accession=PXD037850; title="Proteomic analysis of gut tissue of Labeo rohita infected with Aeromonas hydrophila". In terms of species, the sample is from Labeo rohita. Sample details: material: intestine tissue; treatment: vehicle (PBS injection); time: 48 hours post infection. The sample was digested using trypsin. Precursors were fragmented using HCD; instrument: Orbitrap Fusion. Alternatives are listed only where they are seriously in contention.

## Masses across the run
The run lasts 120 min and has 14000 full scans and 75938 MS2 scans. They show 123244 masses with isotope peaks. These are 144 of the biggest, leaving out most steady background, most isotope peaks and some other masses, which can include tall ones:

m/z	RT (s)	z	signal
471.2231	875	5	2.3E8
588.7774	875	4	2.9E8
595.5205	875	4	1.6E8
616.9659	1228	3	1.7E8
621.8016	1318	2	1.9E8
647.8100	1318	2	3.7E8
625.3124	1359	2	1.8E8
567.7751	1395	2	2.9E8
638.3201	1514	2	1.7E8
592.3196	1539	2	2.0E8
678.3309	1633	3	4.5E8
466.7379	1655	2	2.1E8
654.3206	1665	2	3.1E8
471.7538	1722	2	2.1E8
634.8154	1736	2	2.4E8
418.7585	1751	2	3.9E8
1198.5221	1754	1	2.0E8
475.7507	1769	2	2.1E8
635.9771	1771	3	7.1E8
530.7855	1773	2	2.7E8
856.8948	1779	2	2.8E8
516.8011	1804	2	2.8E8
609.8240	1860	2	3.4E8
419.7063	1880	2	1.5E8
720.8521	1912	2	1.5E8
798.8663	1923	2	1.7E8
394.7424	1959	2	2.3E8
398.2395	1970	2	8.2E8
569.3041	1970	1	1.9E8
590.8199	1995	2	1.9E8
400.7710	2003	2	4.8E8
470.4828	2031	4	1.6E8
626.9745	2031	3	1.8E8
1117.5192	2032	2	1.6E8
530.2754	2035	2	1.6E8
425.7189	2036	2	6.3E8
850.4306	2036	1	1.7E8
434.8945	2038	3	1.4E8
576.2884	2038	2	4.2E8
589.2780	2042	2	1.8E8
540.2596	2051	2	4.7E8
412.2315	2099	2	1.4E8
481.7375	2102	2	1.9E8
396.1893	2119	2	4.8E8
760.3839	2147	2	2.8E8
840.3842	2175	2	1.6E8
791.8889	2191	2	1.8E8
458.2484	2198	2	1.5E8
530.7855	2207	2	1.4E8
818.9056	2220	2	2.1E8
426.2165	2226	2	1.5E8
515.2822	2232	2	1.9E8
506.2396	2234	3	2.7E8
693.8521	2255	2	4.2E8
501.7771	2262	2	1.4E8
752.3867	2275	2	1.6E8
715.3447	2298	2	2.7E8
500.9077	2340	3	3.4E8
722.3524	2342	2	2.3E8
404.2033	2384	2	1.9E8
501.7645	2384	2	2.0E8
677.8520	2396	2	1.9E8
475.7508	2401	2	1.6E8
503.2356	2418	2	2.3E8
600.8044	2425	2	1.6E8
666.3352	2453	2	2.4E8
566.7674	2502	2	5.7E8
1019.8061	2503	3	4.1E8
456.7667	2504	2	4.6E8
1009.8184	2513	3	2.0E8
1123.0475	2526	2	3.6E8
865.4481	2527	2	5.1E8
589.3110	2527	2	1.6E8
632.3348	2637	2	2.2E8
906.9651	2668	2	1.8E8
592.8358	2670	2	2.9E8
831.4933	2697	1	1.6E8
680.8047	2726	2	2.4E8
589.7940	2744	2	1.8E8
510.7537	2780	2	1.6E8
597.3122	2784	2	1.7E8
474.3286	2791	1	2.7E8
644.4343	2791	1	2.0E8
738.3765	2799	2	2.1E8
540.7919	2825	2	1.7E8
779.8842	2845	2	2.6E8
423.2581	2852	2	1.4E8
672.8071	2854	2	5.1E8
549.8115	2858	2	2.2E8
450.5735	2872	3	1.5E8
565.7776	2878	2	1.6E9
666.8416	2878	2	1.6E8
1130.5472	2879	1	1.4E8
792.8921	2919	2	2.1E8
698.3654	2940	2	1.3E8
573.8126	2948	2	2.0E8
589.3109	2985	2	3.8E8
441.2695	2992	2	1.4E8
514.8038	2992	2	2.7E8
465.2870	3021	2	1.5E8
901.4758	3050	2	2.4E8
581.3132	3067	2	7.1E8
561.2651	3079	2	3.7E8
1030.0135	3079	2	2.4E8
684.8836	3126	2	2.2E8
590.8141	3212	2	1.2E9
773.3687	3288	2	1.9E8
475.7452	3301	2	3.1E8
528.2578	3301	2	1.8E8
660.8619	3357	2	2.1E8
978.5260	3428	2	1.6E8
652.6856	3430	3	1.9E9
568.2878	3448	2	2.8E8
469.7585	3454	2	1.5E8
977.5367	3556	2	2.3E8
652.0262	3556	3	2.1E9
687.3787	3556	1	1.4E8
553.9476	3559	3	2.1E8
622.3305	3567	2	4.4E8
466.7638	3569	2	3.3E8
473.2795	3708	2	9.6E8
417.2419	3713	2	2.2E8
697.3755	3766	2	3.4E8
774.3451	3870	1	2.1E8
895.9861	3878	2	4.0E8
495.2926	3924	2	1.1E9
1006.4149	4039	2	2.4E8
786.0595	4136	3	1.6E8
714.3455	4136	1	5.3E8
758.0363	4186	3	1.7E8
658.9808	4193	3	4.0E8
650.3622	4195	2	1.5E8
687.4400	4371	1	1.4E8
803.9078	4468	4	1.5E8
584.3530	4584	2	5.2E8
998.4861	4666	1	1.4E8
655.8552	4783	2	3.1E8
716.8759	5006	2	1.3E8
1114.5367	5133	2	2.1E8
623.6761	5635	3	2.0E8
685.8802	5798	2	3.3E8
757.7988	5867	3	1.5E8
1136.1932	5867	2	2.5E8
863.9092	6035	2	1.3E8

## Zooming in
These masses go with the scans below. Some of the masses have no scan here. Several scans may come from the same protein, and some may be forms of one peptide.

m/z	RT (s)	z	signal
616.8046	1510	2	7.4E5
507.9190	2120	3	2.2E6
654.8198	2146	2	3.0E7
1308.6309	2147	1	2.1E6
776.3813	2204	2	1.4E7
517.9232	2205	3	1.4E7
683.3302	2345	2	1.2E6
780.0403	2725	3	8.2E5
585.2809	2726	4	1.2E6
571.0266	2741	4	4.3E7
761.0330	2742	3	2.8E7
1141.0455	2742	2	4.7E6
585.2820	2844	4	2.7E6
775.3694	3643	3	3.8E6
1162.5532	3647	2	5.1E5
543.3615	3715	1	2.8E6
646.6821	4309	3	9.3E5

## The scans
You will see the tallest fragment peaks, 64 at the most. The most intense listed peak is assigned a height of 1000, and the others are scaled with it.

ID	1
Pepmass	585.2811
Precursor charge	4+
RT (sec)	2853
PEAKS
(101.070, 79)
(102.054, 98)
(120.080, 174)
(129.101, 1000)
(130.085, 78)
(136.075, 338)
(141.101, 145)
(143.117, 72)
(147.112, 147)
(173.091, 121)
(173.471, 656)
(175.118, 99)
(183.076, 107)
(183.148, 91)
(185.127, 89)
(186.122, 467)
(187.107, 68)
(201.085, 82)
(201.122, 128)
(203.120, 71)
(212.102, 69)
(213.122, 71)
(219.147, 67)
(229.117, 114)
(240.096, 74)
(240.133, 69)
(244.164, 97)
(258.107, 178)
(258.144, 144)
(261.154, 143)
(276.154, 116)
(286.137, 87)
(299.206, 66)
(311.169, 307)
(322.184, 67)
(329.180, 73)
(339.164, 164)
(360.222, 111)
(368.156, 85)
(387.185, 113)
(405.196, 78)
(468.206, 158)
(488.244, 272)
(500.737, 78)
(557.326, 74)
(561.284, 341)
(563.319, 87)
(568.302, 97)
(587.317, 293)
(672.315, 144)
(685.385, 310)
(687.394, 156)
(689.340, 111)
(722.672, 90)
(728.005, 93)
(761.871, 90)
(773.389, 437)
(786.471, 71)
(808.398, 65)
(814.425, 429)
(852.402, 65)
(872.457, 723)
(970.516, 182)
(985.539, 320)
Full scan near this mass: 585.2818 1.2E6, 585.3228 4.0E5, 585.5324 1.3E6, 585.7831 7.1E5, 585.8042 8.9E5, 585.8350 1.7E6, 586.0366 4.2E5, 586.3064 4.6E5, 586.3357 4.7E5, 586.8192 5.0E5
Interpreted peaks:
y1 +K	147.112
y2 +E	276.154
y3 +E	405.196
y5 +GV	561.284
y6 +Q	689.340
y7 +Y	852.402
y18^3+	728.005
b2 +[Carbamidomethyl]-VT	258.144
b3 +E	387.185
y1-NH3	130.085
y6-NH3	672.315
b2-H2O	240.133
a1	129.101
internal-GVE	286.137
immonium Q	101.070
immonium E	102.054
immonium Y	136.075
Peptide call: [Carbamidomethyl]-VTEDERDKVVEEYQGVEEK
Est. probability: 15%
Lower-ranked matches: VTEDERDKVVEE[Carbamidomethyl]YQGVEEK (10%); VTEDERDKVVE[Carbamidomethyl]EYQGVEEK (10%); VTEDE[Carbamidomethyl]RDKVVEEYQGVEEK (10%)
The doubt is over which residue is modified.

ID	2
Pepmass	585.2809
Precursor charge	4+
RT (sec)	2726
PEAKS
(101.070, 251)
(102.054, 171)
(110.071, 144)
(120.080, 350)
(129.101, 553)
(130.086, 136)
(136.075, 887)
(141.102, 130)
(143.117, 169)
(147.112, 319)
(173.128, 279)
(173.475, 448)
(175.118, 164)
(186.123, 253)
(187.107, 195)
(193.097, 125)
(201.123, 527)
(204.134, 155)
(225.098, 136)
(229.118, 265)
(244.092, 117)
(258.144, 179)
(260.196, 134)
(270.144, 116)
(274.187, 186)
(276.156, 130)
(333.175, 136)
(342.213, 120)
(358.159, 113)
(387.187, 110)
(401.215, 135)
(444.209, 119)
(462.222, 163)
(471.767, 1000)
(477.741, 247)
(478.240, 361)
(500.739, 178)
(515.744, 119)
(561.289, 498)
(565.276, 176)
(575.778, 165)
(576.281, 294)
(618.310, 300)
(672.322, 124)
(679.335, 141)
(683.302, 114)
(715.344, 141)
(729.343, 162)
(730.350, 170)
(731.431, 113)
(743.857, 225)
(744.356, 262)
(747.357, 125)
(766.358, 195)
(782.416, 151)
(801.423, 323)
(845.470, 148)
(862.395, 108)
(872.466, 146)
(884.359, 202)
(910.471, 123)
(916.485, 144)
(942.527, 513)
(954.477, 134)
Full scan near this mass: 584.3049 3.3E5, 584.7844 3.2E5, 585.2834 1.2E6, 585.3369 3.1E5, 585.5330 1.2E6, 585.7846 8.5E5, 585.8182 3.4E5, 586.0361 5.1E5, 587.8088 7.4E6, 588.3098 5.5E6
Interpreted peaks: none
Peptide call: unknown

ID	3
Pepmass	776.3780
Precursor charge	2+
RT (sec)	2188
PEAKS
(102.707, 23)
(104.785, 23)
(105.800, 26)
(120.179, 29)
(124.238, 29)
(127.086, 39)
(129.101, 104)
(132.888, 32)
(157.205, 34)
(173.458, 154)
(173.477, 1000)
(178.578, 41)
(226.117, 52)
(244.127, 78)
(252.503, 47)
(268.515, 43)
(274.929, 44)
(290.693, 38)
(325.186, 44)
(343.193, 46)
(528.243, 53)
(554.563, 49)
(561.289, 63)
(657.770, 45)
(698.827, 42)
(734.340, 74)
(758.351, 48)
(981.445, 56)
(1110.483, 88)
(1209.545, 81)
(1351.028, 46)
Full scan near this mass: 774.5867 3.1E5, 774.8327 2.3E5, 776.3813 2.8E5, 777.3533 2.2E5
Interpreted peaks:
y5	561.289
y8 +EYQ	981.445
y9 +E	1110.483
y10 +V	1209.545
b2 +DK	244.127
b3 +V	343.193
y1-H2O	129.101
b2-H2O	226.117
b3-H2O	325.186
Peptide call: DKVVEEYQGVEEK
Est. probability: 90%

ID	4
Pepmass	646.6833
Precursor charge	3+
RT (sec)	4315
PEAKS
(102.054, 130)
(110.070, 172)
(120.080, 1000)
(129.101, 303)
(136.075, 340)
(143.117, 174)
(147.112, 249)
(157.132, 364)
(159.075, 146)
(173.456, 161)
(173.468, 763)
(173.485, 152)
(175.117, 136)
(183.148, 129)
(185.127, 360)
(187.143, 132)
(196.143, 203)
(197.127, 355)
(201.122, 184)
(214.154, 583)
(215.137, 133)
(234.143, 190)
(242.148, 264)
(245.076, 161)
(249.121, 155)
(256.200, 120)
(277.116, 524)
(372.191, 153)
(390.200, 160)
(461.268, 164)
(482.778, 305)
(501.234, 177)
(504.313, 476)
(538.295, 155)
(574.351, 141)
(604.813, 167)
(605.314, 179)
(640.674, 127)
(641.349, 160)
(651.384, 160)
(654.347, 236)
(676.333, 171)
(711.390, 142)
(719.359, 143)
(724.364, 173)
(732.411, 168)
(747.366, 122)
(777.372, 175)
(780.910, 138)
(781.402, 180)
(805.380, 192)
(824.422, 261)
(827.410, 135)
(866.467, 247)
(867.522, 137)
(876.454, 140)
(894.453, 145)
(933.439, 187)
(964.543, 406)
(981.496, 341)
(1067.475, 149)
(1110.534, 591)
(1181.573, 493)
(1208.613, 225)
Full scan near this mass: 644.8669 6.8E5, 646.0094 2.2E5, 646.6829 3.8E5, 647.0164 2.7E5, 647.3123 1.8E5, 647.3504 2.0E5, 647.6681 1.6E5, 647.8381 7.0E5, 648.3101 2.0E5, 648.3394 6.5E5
Interpreted peaks:
y1 +K	147.112
y2 +S	234.143
y4 +VQ	461.268
y5 +L	574.351
y9	964.543
y9^2+	482.778
y11 +DE	1208.613
y11^2+	604.813
y12^2+ +V	654.347
b2 +QI	242.148
y1-H2O	129.101
y10-H2O^2+	538.295
b3-NH3	372.191
b4-NH3	501.234
b10-H2O	1110.534
a2	214.154
precursor-H2O^3+	640.674
internal-IFE	390.200
immonium E	102.054
immonium H	110.070
immonium F	120.080
y11^2+ iso1	605.314
Peptide call: QIFELVDEPGHVLVQSK
Est. probability: 99%

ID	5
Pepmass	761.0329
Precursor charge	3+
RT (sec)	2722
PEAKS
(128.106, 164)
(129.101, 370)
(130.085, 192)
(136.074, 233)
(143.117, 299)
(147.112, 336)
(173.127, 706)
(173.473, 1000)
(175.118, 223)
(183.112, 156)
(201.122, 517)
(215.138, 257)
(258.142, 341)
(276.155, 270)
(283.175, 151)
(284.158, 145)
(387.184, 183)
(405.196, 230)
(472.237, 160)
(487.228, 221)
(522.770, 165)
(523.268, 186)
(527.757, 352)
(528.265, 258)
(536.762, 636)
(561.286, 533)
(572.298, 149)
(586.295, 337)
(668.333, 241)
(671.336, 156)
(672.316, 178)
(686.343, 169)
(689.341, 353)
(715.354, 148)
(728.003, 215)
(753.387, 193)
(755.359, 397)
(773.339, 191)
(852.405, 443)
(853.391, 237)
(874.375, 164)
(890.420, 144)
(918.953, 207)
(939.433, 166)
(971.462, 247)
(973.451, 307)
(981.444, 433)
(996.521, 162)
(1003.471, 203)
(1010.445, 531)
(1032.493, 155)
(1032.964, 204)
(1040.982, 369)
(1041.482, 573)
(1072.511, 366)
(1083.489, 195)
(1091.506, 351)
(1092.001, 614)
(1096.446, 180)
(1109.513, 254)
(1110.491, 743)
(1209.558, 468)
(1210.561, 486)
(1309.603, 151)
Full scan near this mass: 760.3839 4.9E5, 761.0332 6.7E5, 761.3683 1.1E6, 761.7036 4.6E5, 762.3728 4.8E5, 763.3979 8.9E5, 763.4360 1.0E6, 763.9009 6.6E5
Compared with scan 3, this peptide measures about 729.34 Da heavier. Recurring here: that scan's y5, y8, y9 and y10. Moved by the same mass: scan 3's b2 to 973.451 (b8 here), b3 to 1072.511 (b9 here).
Interpreted peaks:
y1 +K	147.112
y2 +E	276.155
y3 +E	405.196
y5 +GV	561.286
y6 +Q	689.341
y7 +Y	852.405
y8 +E	981.444
y9 +E	1110.491
y10 +V	1209.558
y15^2+	918.953
y17^2+ +ED	1040.982
y18^2+ +T	1091.506
y18^3+	728.003
b2 +VT	201.122
b8	973.451
b8^2+	487.228
b9 +V	1072.511
b9^2+	536.762
b10^2+ +V	586.295
b17^2+	1003.471
y1-H2O	129.101
y1-NH3	130.085
y2-H2O	258.142
y3-H2O	387.184
y6-H2O	671.336
y6-NH3	672.316
b2-H2O	183.112
b9-H2O^2+	527.757
a2	173.127
precursor-NH3^3+	755.359
immonium Y	136.074
y17^2+ iso1	1041.482
y18^2+ iso1	1092.001
y10 iso1	1210.561
Peptide call: VTEDERDKVVEEYQGVEEK
Est. probability: 99%

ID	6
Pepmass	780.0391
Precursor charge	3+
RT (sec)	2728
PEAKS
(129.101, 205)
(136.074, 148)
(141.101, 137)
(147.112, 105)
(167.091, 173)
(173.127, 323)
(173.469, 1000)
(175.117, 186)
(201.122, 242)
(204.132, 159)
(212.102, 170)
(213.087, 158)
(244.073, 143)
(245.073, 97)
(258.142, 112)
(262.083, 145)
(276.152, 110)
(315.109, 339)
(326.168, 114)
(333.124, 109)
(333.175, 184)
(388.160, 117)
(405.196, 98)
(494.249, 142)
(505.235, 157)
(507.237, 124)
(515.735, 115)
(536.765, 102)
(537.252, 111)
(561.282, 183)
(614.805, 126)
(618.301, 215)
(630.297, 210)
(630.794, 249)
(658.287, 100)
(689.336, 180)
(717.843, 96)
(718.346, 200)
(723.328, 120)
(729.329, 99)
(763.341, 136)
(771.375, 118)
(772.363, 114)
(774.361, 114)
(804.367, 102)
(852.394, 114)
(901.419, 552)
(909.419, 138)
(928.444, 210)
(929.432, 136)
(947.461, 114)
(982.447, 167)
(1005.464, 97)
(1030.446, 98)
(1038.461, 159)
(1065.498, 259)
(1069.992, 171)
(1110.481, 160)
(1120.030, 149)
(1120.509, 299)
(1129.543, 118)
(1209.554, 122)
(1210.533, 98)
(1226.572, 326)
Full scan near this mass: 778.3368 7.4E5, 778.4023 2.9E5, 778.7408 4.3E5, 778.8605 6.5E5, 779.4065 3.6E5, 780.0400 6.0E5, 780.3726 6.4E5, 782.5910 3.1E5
Interpreted peaks:
y1 +K	147.112
y2 +E	276.152
y3 +E	405.196
y5 +GV	561.282
y6 +Q	689.336
y7 +Y	852.394
y9 +EE	1110.481
y10 +V	1209.554
y15^2+	947.461
y18^2+ +TED	1120.030
b2 +VT	201.122
b8^2+	515.735
b9 +V	1129.543
b10^2+ +V	614.805
y1-H2O	129.101
y2-H2O	258.142
b8-NH3^2+	507.237
b15-NH3^2+	909.419
a2	173.127
precursor-NH3^3+	774.361
immonium Y	136.074
Peptide call: VTEDE[Carbamidomethyl]RDKVVEEYQGVEEK
Est. probability: 30%
Lower-ranked matches: VTEDERD[Carbamidomethyl]KVVEEYQGVEEK (20%); VTEDERDK[Carbamidomethyl]VVEEYQGVEEK (20%)
The doubt is over which residue is modified.

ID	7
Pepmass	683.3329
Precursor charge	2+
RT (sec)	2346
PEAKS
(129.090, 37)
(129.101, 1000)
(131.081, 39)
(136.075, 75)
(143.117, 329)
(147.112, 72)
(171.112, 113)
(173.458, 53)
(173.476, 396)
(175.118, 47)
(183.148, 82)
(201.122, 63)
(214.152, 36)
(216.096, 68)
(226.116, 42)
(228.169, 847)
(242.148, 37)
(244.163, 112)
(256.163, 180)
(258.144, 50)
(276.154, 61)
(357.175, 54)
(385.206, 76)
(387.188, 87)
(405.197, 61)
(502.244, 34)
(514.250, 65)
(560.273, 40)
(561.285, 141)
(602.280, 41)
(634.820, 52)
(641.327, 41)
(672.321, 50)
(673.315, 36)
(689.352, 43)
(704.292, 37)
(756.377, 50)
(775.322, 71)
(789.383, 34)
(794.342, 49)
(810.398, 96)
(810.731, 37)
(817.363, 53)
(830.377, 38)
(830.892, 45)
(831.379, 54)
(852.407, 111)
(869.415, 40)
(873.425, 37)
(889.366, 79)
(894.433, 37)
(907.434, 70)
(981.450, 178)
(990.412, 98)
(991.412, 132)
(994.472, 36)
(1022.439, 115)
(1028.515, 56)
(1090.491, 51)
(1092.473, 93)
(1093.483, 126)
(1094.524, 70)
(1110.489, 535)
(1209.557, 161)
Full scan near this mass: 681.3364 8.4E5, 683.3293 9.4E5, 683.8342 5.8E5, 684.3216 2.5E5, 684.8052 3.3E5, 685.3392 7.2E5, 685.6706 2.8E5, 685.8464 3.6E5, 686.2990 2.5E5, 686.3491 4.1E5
Compared with scan 3, the neutral mass is about 186.09 Da lighter. Shared peaks include that scan's y5, y8, y9 and y10.
Interpreted peaks:
y1 +K	147.112
y2 +E	276.154
y3 +E	405.197
y5 +GV	561.285
y6 +Q	689.352
y7 +Y	852.407
y8 +E	981.450
y9 +E	1110.489
y10 +V	1209.557
b2 +[Carbamidomethyl]-VV	256.163
b3 +E	385.206
b4 +E	514.250
b9	1090.491
y2-H2O	258.144
y3-H2O	387.188
y6-NH3	672.321
y9-H2O	1092.473
a1	129.101
a2	228.169
immonium Y	136.075
y9-H2O iso1	1093.483
Peptide call: [Carbamidomethyl]-VVEEYQGVEEK
Est. probability: 80%

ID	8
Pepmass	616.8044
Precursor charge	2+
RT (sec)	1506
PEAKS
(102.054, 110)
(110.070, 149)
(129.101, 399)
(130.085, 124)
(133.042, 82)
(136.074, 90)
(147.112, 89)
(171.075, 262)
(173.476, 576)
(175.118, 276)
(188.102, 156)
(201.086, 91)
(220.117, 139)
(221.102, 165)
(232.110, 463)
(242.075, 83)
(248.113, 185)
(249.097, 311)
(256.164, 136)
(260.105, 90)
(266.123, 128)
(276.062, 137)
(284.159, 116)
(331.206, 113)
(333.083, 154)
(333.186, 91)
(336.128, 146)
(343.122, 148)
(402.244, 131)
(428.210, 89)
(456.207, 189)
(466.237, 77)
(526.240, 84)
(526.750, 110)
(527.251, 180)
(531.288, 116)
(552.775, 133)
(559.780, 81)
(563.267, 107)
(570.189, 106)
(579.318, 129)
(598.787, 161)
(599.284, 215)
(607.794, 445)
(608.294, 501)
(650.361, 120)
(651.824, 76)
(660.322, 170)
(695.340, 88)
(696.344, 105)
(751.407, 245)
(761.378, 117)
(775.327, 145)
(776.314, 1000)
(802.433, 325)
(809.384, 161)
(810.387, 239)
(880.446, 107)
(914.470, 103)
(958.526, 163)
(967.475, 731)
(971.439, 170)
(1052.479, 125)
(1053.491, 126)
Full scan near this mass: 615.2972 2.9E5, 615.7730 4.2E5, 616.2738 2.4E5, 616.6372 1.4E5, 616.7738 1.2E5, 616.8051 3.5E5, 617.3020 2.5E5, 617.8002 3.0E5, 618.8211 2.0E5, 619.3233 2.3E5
Interpreted peaks:
y1 +R	175.118
y3 +AS	333.186
y5 +FV	579.318
y6 +A	650.361
y7 +T	751.407
y8 +E	880.446
y9 +S	967.475
y10^2+ +H	552.775
b2 +QH	266.123
b9	971.439
b2-H2O	248.113
b2-NH3	249.097
b3-NH3	336.128
precursor-H2O^2+	607.794
precursor-NH3^2+	608.294
immonium E	102.054
immonium H	110.070
Peptide call: QHSETAFVASR
Est. probability: 99%

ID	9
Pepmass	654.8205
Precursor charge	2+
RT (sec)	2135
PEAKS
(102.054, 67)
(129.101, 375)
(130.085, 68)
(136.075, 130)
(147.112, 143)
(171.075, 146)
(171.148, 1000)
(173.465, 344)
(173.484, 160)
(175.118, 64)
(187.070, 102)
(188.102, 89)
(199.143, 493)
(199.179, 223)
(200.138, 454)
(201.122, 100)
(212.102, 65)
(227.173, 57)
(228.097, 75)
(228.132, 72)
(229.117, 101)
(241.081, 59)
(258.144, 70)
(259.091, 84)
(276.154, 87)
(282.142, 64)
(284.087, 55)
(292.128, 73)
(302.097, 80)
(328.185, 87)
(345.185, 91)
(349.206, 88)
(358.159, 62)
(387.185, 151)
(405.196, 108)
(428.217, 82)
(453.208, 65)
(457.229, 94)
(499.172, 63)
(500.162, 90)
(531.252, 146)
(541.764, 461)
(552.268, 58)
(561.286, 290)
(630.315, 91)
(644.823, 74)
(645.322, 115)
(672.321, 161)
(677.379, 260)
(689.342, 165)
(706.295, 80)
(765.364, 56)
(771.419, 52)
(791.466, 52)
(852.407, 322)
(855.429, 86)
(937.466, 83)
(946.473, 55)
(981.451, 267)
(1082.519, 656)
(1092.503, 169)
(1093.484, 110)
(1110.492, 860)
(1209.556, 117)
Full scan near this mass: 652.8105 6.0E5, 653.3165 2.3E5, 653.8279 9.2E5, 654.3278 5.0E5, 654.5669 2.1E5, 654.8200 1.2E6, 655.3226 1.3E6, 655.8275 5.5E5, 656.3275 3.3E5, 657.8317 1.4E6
Compared with scan 3, the neutral mass is about 243.12 Da lighter. Recurring here: that scan's y5, y8, y9 and y10.
Interpreted peaks:
y1 +K	147.112
y2 +E	276.154
y3 +E	405.196
y5 +GV	561.286
y6 +Q	689.342
y7 +Y	852.407
y8 +E	981.451
y9 +E	1110.492
y10 +V	1209.556
b2 +VV	199.143
b3 +E	328.185
b4 +E	457.229
y1-H2O	129.101
y1-NH3	130.085
y2-H2O	258.144
y3-H2O	387.185
y6-NH3	672.321
a2	171.148
internal-VE-CO	201.122
internal-VE	229.117
internal-EE-H2O	241.081
internal-EE	259.091
internal-YQ	292.128
internal-VEE	358.159
immonium E	102.054
immonium Y	136.075
Peptide call: VVEEYQGVEEK
Est. probability: 99%

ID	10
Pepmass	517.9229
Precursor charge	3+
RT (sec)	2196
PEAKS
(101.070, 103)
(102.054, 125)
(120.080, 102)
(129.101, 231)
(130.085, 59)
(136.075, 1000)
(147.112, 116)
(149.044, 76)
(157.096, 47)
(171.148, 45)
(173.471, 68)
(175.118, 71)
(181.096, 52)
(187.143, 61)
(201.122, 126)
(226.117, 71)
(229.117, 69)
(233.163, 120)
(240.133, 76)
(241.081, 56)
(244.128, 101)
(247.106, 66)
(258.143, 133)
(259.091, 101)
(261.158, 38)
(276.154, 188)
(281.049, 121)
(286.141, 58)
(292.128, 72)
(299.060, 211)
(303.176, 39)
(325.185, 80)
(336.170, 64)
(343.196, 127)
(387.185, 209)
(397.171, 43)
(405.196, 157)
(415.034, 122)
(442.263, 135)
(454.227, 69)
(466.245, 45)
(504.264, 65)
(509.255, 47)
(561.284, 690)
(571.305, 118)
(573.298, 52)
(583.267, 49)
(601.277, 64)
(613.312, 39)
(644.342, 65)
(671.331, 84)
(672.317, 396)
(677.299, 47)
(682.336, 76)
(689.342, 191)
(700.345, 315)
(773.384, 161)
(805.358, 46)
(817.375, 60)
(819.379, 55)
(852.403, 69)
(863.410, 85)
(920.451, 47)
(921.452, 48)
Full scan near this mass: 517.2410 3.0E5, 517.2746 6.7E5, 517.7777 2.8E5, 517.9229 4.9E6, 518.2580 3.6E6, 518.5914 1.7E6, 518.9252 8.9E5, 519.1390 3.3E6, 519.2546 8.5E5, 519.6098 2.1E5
The same neutral mass as scan 3, at another charge and at about the same time. The peaks in common include scan 3's b2, b3 and y5.
Interpreted peaks:
y1 +K	147.112
y2 +E	276.154
y3 +E	405.196
y4 +V	504.264
y5 +G	561.284
y6 +Q	689.342
y7 +Y	852.403
b2 +DK	244.128
b3 +V	343.196
b4 +V	442.263
b5 +E	571.305
b6 +E	700.345
b7 +Y	863.410
y1-H2O	129.101
y1-NH3	130.085
y2-H2O	258.143
y3-H2O	387.185
y6-H2O	671.331
y6-NH3	672.317
y6-H2O^2+	336.170
b2-H2O	226.117
b3-H2O	325.185
b6-H2O	682.336
internal-GV	157.096
internal-VE-CO	201.122
internal-VE	229.117
internal-EE-H2O	241.081
internal-EE	259.091
internal-YQ	292.128
immonium Q	101.070
immonium E	102.054
immonium Y	136.075
Peptide call: DKVVEEYQGVEEK
Est. probability: 99%

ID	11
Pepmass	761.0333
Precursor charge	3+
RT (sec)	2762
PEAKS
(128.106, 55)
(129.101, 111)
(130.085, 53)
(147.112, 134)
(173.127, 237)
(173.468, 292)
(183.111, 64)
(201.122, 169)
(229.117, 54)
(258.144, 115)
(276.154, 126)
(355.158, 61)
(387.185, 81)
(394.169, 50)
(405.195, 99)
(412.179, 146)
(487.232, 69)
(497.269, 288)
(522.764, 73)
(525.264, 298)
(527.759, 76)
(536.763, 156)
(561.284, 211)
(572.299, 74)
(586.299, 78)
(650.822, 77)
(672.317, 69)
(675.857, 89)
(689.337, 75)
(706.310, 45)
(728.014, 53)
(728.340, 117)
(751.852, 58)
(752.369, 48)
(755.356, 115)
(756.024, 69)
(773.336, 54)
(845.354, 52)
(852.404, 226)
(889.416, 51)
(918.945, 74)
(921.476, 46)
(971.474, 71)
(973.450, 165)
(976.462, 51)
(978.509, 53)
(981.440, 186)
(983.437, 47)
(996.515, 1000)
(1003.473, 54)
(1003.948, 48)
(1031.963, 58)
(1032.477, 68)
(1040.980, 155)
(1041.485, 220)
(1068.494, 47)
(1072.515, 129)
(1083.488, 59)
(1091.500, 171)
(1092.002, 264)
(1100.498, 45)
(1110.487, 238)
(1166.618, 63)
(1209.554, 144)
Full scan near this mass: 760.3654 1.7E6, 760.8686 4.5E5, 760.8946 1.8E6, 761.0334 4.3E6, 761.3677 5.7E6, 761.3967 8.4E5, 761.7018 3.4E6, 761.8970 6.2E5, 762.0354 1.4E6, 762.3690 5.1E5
Same precursor as scan 5. Recurring here: that scan's y6, y7, y8, y9, y10, y15^2+, y17^2+ and y18^2+.
Interpreted peaks:
y1 +K	147.112
y2 +E	276.154
y3 +E	405.195
y5 +GV	561.284
y6 +Q	689.337
y7 +Y	852.404
y8 +E	981.440
y9 +E	1110.487
y10 +V	1209.554
y15^2+	918.945
y16^2+ +D	976.462
y17^2+ +E	1040.980
y18^2+ +T	1091.500
b2 +VT	201.122
b7	845.354
b8 +K	973.450
b8^2+	487.232
b9 +V	1072.515
b9^2+	536.763
b10^2+ +V	586.299
b11^2+ +E	650.822
b15^2+	889.416
b17^2+ +VE	1003.473
y1-H2O	129.101
y1-NH3	130.085
y2-H2O	258.144
y3-H2O	387.185
y6-NH3	672.317
y17-H2O^2+	1031.963
y17-NH3^2+	1032.477
b2-H2O	183.111
b9-H2O^2+	527.759
a2	173.127
precursor-NH3^3+	755.356
internal-VE	229.117
y17^2+ iso1	1041.485
y18^2+ iso1	1092.002
Peptide call: VTEDERDKVVEEYQGVEEK
Est. probability: 99%

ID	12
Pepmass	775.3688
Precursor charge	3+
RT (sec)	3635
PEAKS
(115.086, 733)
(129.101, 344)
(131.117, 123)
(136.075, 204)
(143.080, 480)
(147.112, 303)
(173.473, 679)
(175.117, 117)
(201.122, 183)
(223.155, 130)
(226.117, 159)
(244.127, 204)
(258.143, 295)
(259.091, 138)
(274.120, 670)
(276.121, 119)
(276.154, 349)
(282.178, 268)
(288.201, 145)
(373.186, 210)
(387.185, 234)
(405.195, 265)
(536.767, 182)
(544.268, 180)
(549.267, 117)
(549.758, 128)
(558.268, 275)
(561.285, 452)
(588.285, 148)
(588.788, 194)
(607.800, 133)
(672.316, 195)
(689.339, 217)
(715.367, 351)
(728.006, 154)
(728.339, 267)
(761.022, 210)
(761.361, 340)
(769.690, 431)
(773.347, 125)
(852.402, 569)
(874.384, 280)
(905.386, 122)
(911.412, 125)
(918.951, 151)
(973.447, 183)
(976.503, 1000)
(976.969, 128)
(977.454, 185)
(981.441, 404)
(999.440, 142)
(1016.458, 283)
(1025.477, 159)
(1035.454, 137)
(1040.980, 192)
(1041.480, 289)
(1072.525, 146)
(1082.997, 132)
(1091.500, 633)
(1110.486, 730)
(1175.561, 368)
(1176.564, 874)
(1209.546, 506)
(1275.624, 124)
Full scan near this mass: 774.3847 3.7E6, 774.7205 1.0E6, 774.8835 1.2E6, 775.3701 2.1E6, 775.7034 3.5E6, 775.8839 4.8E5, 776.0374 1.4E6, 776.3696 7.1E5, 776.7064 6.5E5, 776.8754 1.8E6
Against scan 11, this peptide measures about 43.01 Da heavier. Recurring here: that scan's y6, y7, y8, y9, y10, y15^2+, y17^2+ and y18^2+. Shifted by that mass, divided by the ion's charge: scan 11's b2 to 244.127, b8 to 1016.458, b9^2+ to 558.268, b10^2+ to 607.800, b11^2+ to 672.316.
Interpreted peaks:
y1 +K	147.112
y2 +E	276.154
y3 +E	405.195
y5 +GV	561.285
y6 +Q	689.339
y7 +Y	852.402
y8 +E	981.441
y9 +E	1110.486
y10 +V	1209.546
y15^2+	918.951
y17^2+ +ED	1040.980
y18^2+ +T	1091.500
y18^3+	728.006
b1 +[Carbamyl]-V	143.080
b2 +T	244.127
b6	773.347
b8 +DK	1016.458
b9^2+ +V	558.268
b10^2+ +V	607.800
b11^2+ +E	672.316
y1-H2O	129.101
y2-H2O	258.143
y3-H2O	387.185
y18-NH3^2+	1082.997
b2-H2O	226.117
b8-NH3	999.440
b9-H2O^2+	549.267
b9-NH3^2+	549.758
a1	115.086
precursor-NH3^3+	769.690
internal-EE	259.091
immonium Y	136.075
y18^3+ iso1	728.339
y17^2+ iso1	1041.480
Peptide call: [Carbamyl]-VTEDERDKVVEEYQGVEEK
Est. probability: 85%

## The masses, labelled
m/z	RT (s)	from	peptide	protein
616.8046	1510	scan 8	QHSETAFVASR	Multifunctional ADE2 isoform X2 (A0A498MUQ6)
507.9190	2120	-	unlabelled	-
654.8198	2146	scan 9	VVEEYQGVEEK	Serine beta-lactamase mitochondrial isoform X1 (A0A498MZD1)
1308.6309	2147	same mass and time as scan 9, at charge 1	VVEEYQGVEEK	Serine beta-lactamase mitochondrial isoform X1 (A0A498MZD1)
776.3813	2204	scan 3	DKVVEEYQGVEEK	Serine beta-lactamase mitochondrial isoform X1 (A0A498MZD1)
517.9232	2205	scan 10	DKVVEEYQGVEEK	Serine beta-lactamase mitochondrial isoform X1 (A0A498MZD1)
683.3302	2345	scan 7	[Carbamidomethyl]-VVEEYQGVEEK (uncertain)	Serine beta-lactamase mitochondrial isoform X1 (A0A498MZD1), if the peptide is right
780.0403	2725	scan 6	VTEDE[Carbamidomethyl]RDKVVEEYQGVEEK (only a guess)	Serine beta-lactamase mitochondrial isoform X1 (A0A498MZD1), if the peptide is right
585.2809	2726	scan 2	unlabelled	-
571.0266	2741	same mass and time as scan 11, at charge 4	VTEDERDKVVEEYQGVEEK	Serine beta-lactamase mitochondrial isoform X1 (A0A498MZD1)
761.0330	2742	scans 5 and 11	VTEDERDKVVEEYQGVEEK	Serine beta-lactamase mitochondrial isoform X1 (A0A498MZD1)
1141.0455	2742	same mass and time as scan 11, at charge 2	VTEDERDKVVEEYQGVEEK	Serine beta-lactamase mitochondrial isoform X1 (A0A498MZD1)
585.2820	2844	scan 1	[Carbamidomethyl]-VTEDERDKVVEEYQGVEEK (only a guess)	Serine beta-lactamase mitochondrial isoform X1 (A0A498MZD1), if the peptide is right
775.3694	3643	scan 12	[Carbamyl]-VTEDERDKVVEEYQGVEEK	Serine beta-lactamase mitochondrial isoform X1 (A0A498MZD1)
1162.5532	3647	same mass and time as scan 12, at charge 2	[Carbamyl]-VTEDERDKVVEEYQGVEEK	Serine beta-lactamase mitochondrial isoform X1 (A0A498MZD1)
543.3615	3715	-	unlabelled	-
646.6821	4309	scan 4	QIFELVDEPGHVLVQSK	Multifunctional ADE2 isoform X2 (A0A498MUQ6)

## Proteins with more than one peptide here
- Scans 3, 5, 9, 10, 11 and 12: 3 peptides of Serine beta-lactamase mitochondrial isoform X1 (ROHU_021114, A0A498MZD1). These scans cover residues 52-70 of its 663 residues. Scans 1, 6 and 7 may belong here too.
- Scans 4 and 8: 2 peptides of Multifunctional ADE2 isoform X2 (ROHU_020657, A0A498MUQ6). These scans cover residues 611-627 and 671-681 of its 1016 residues.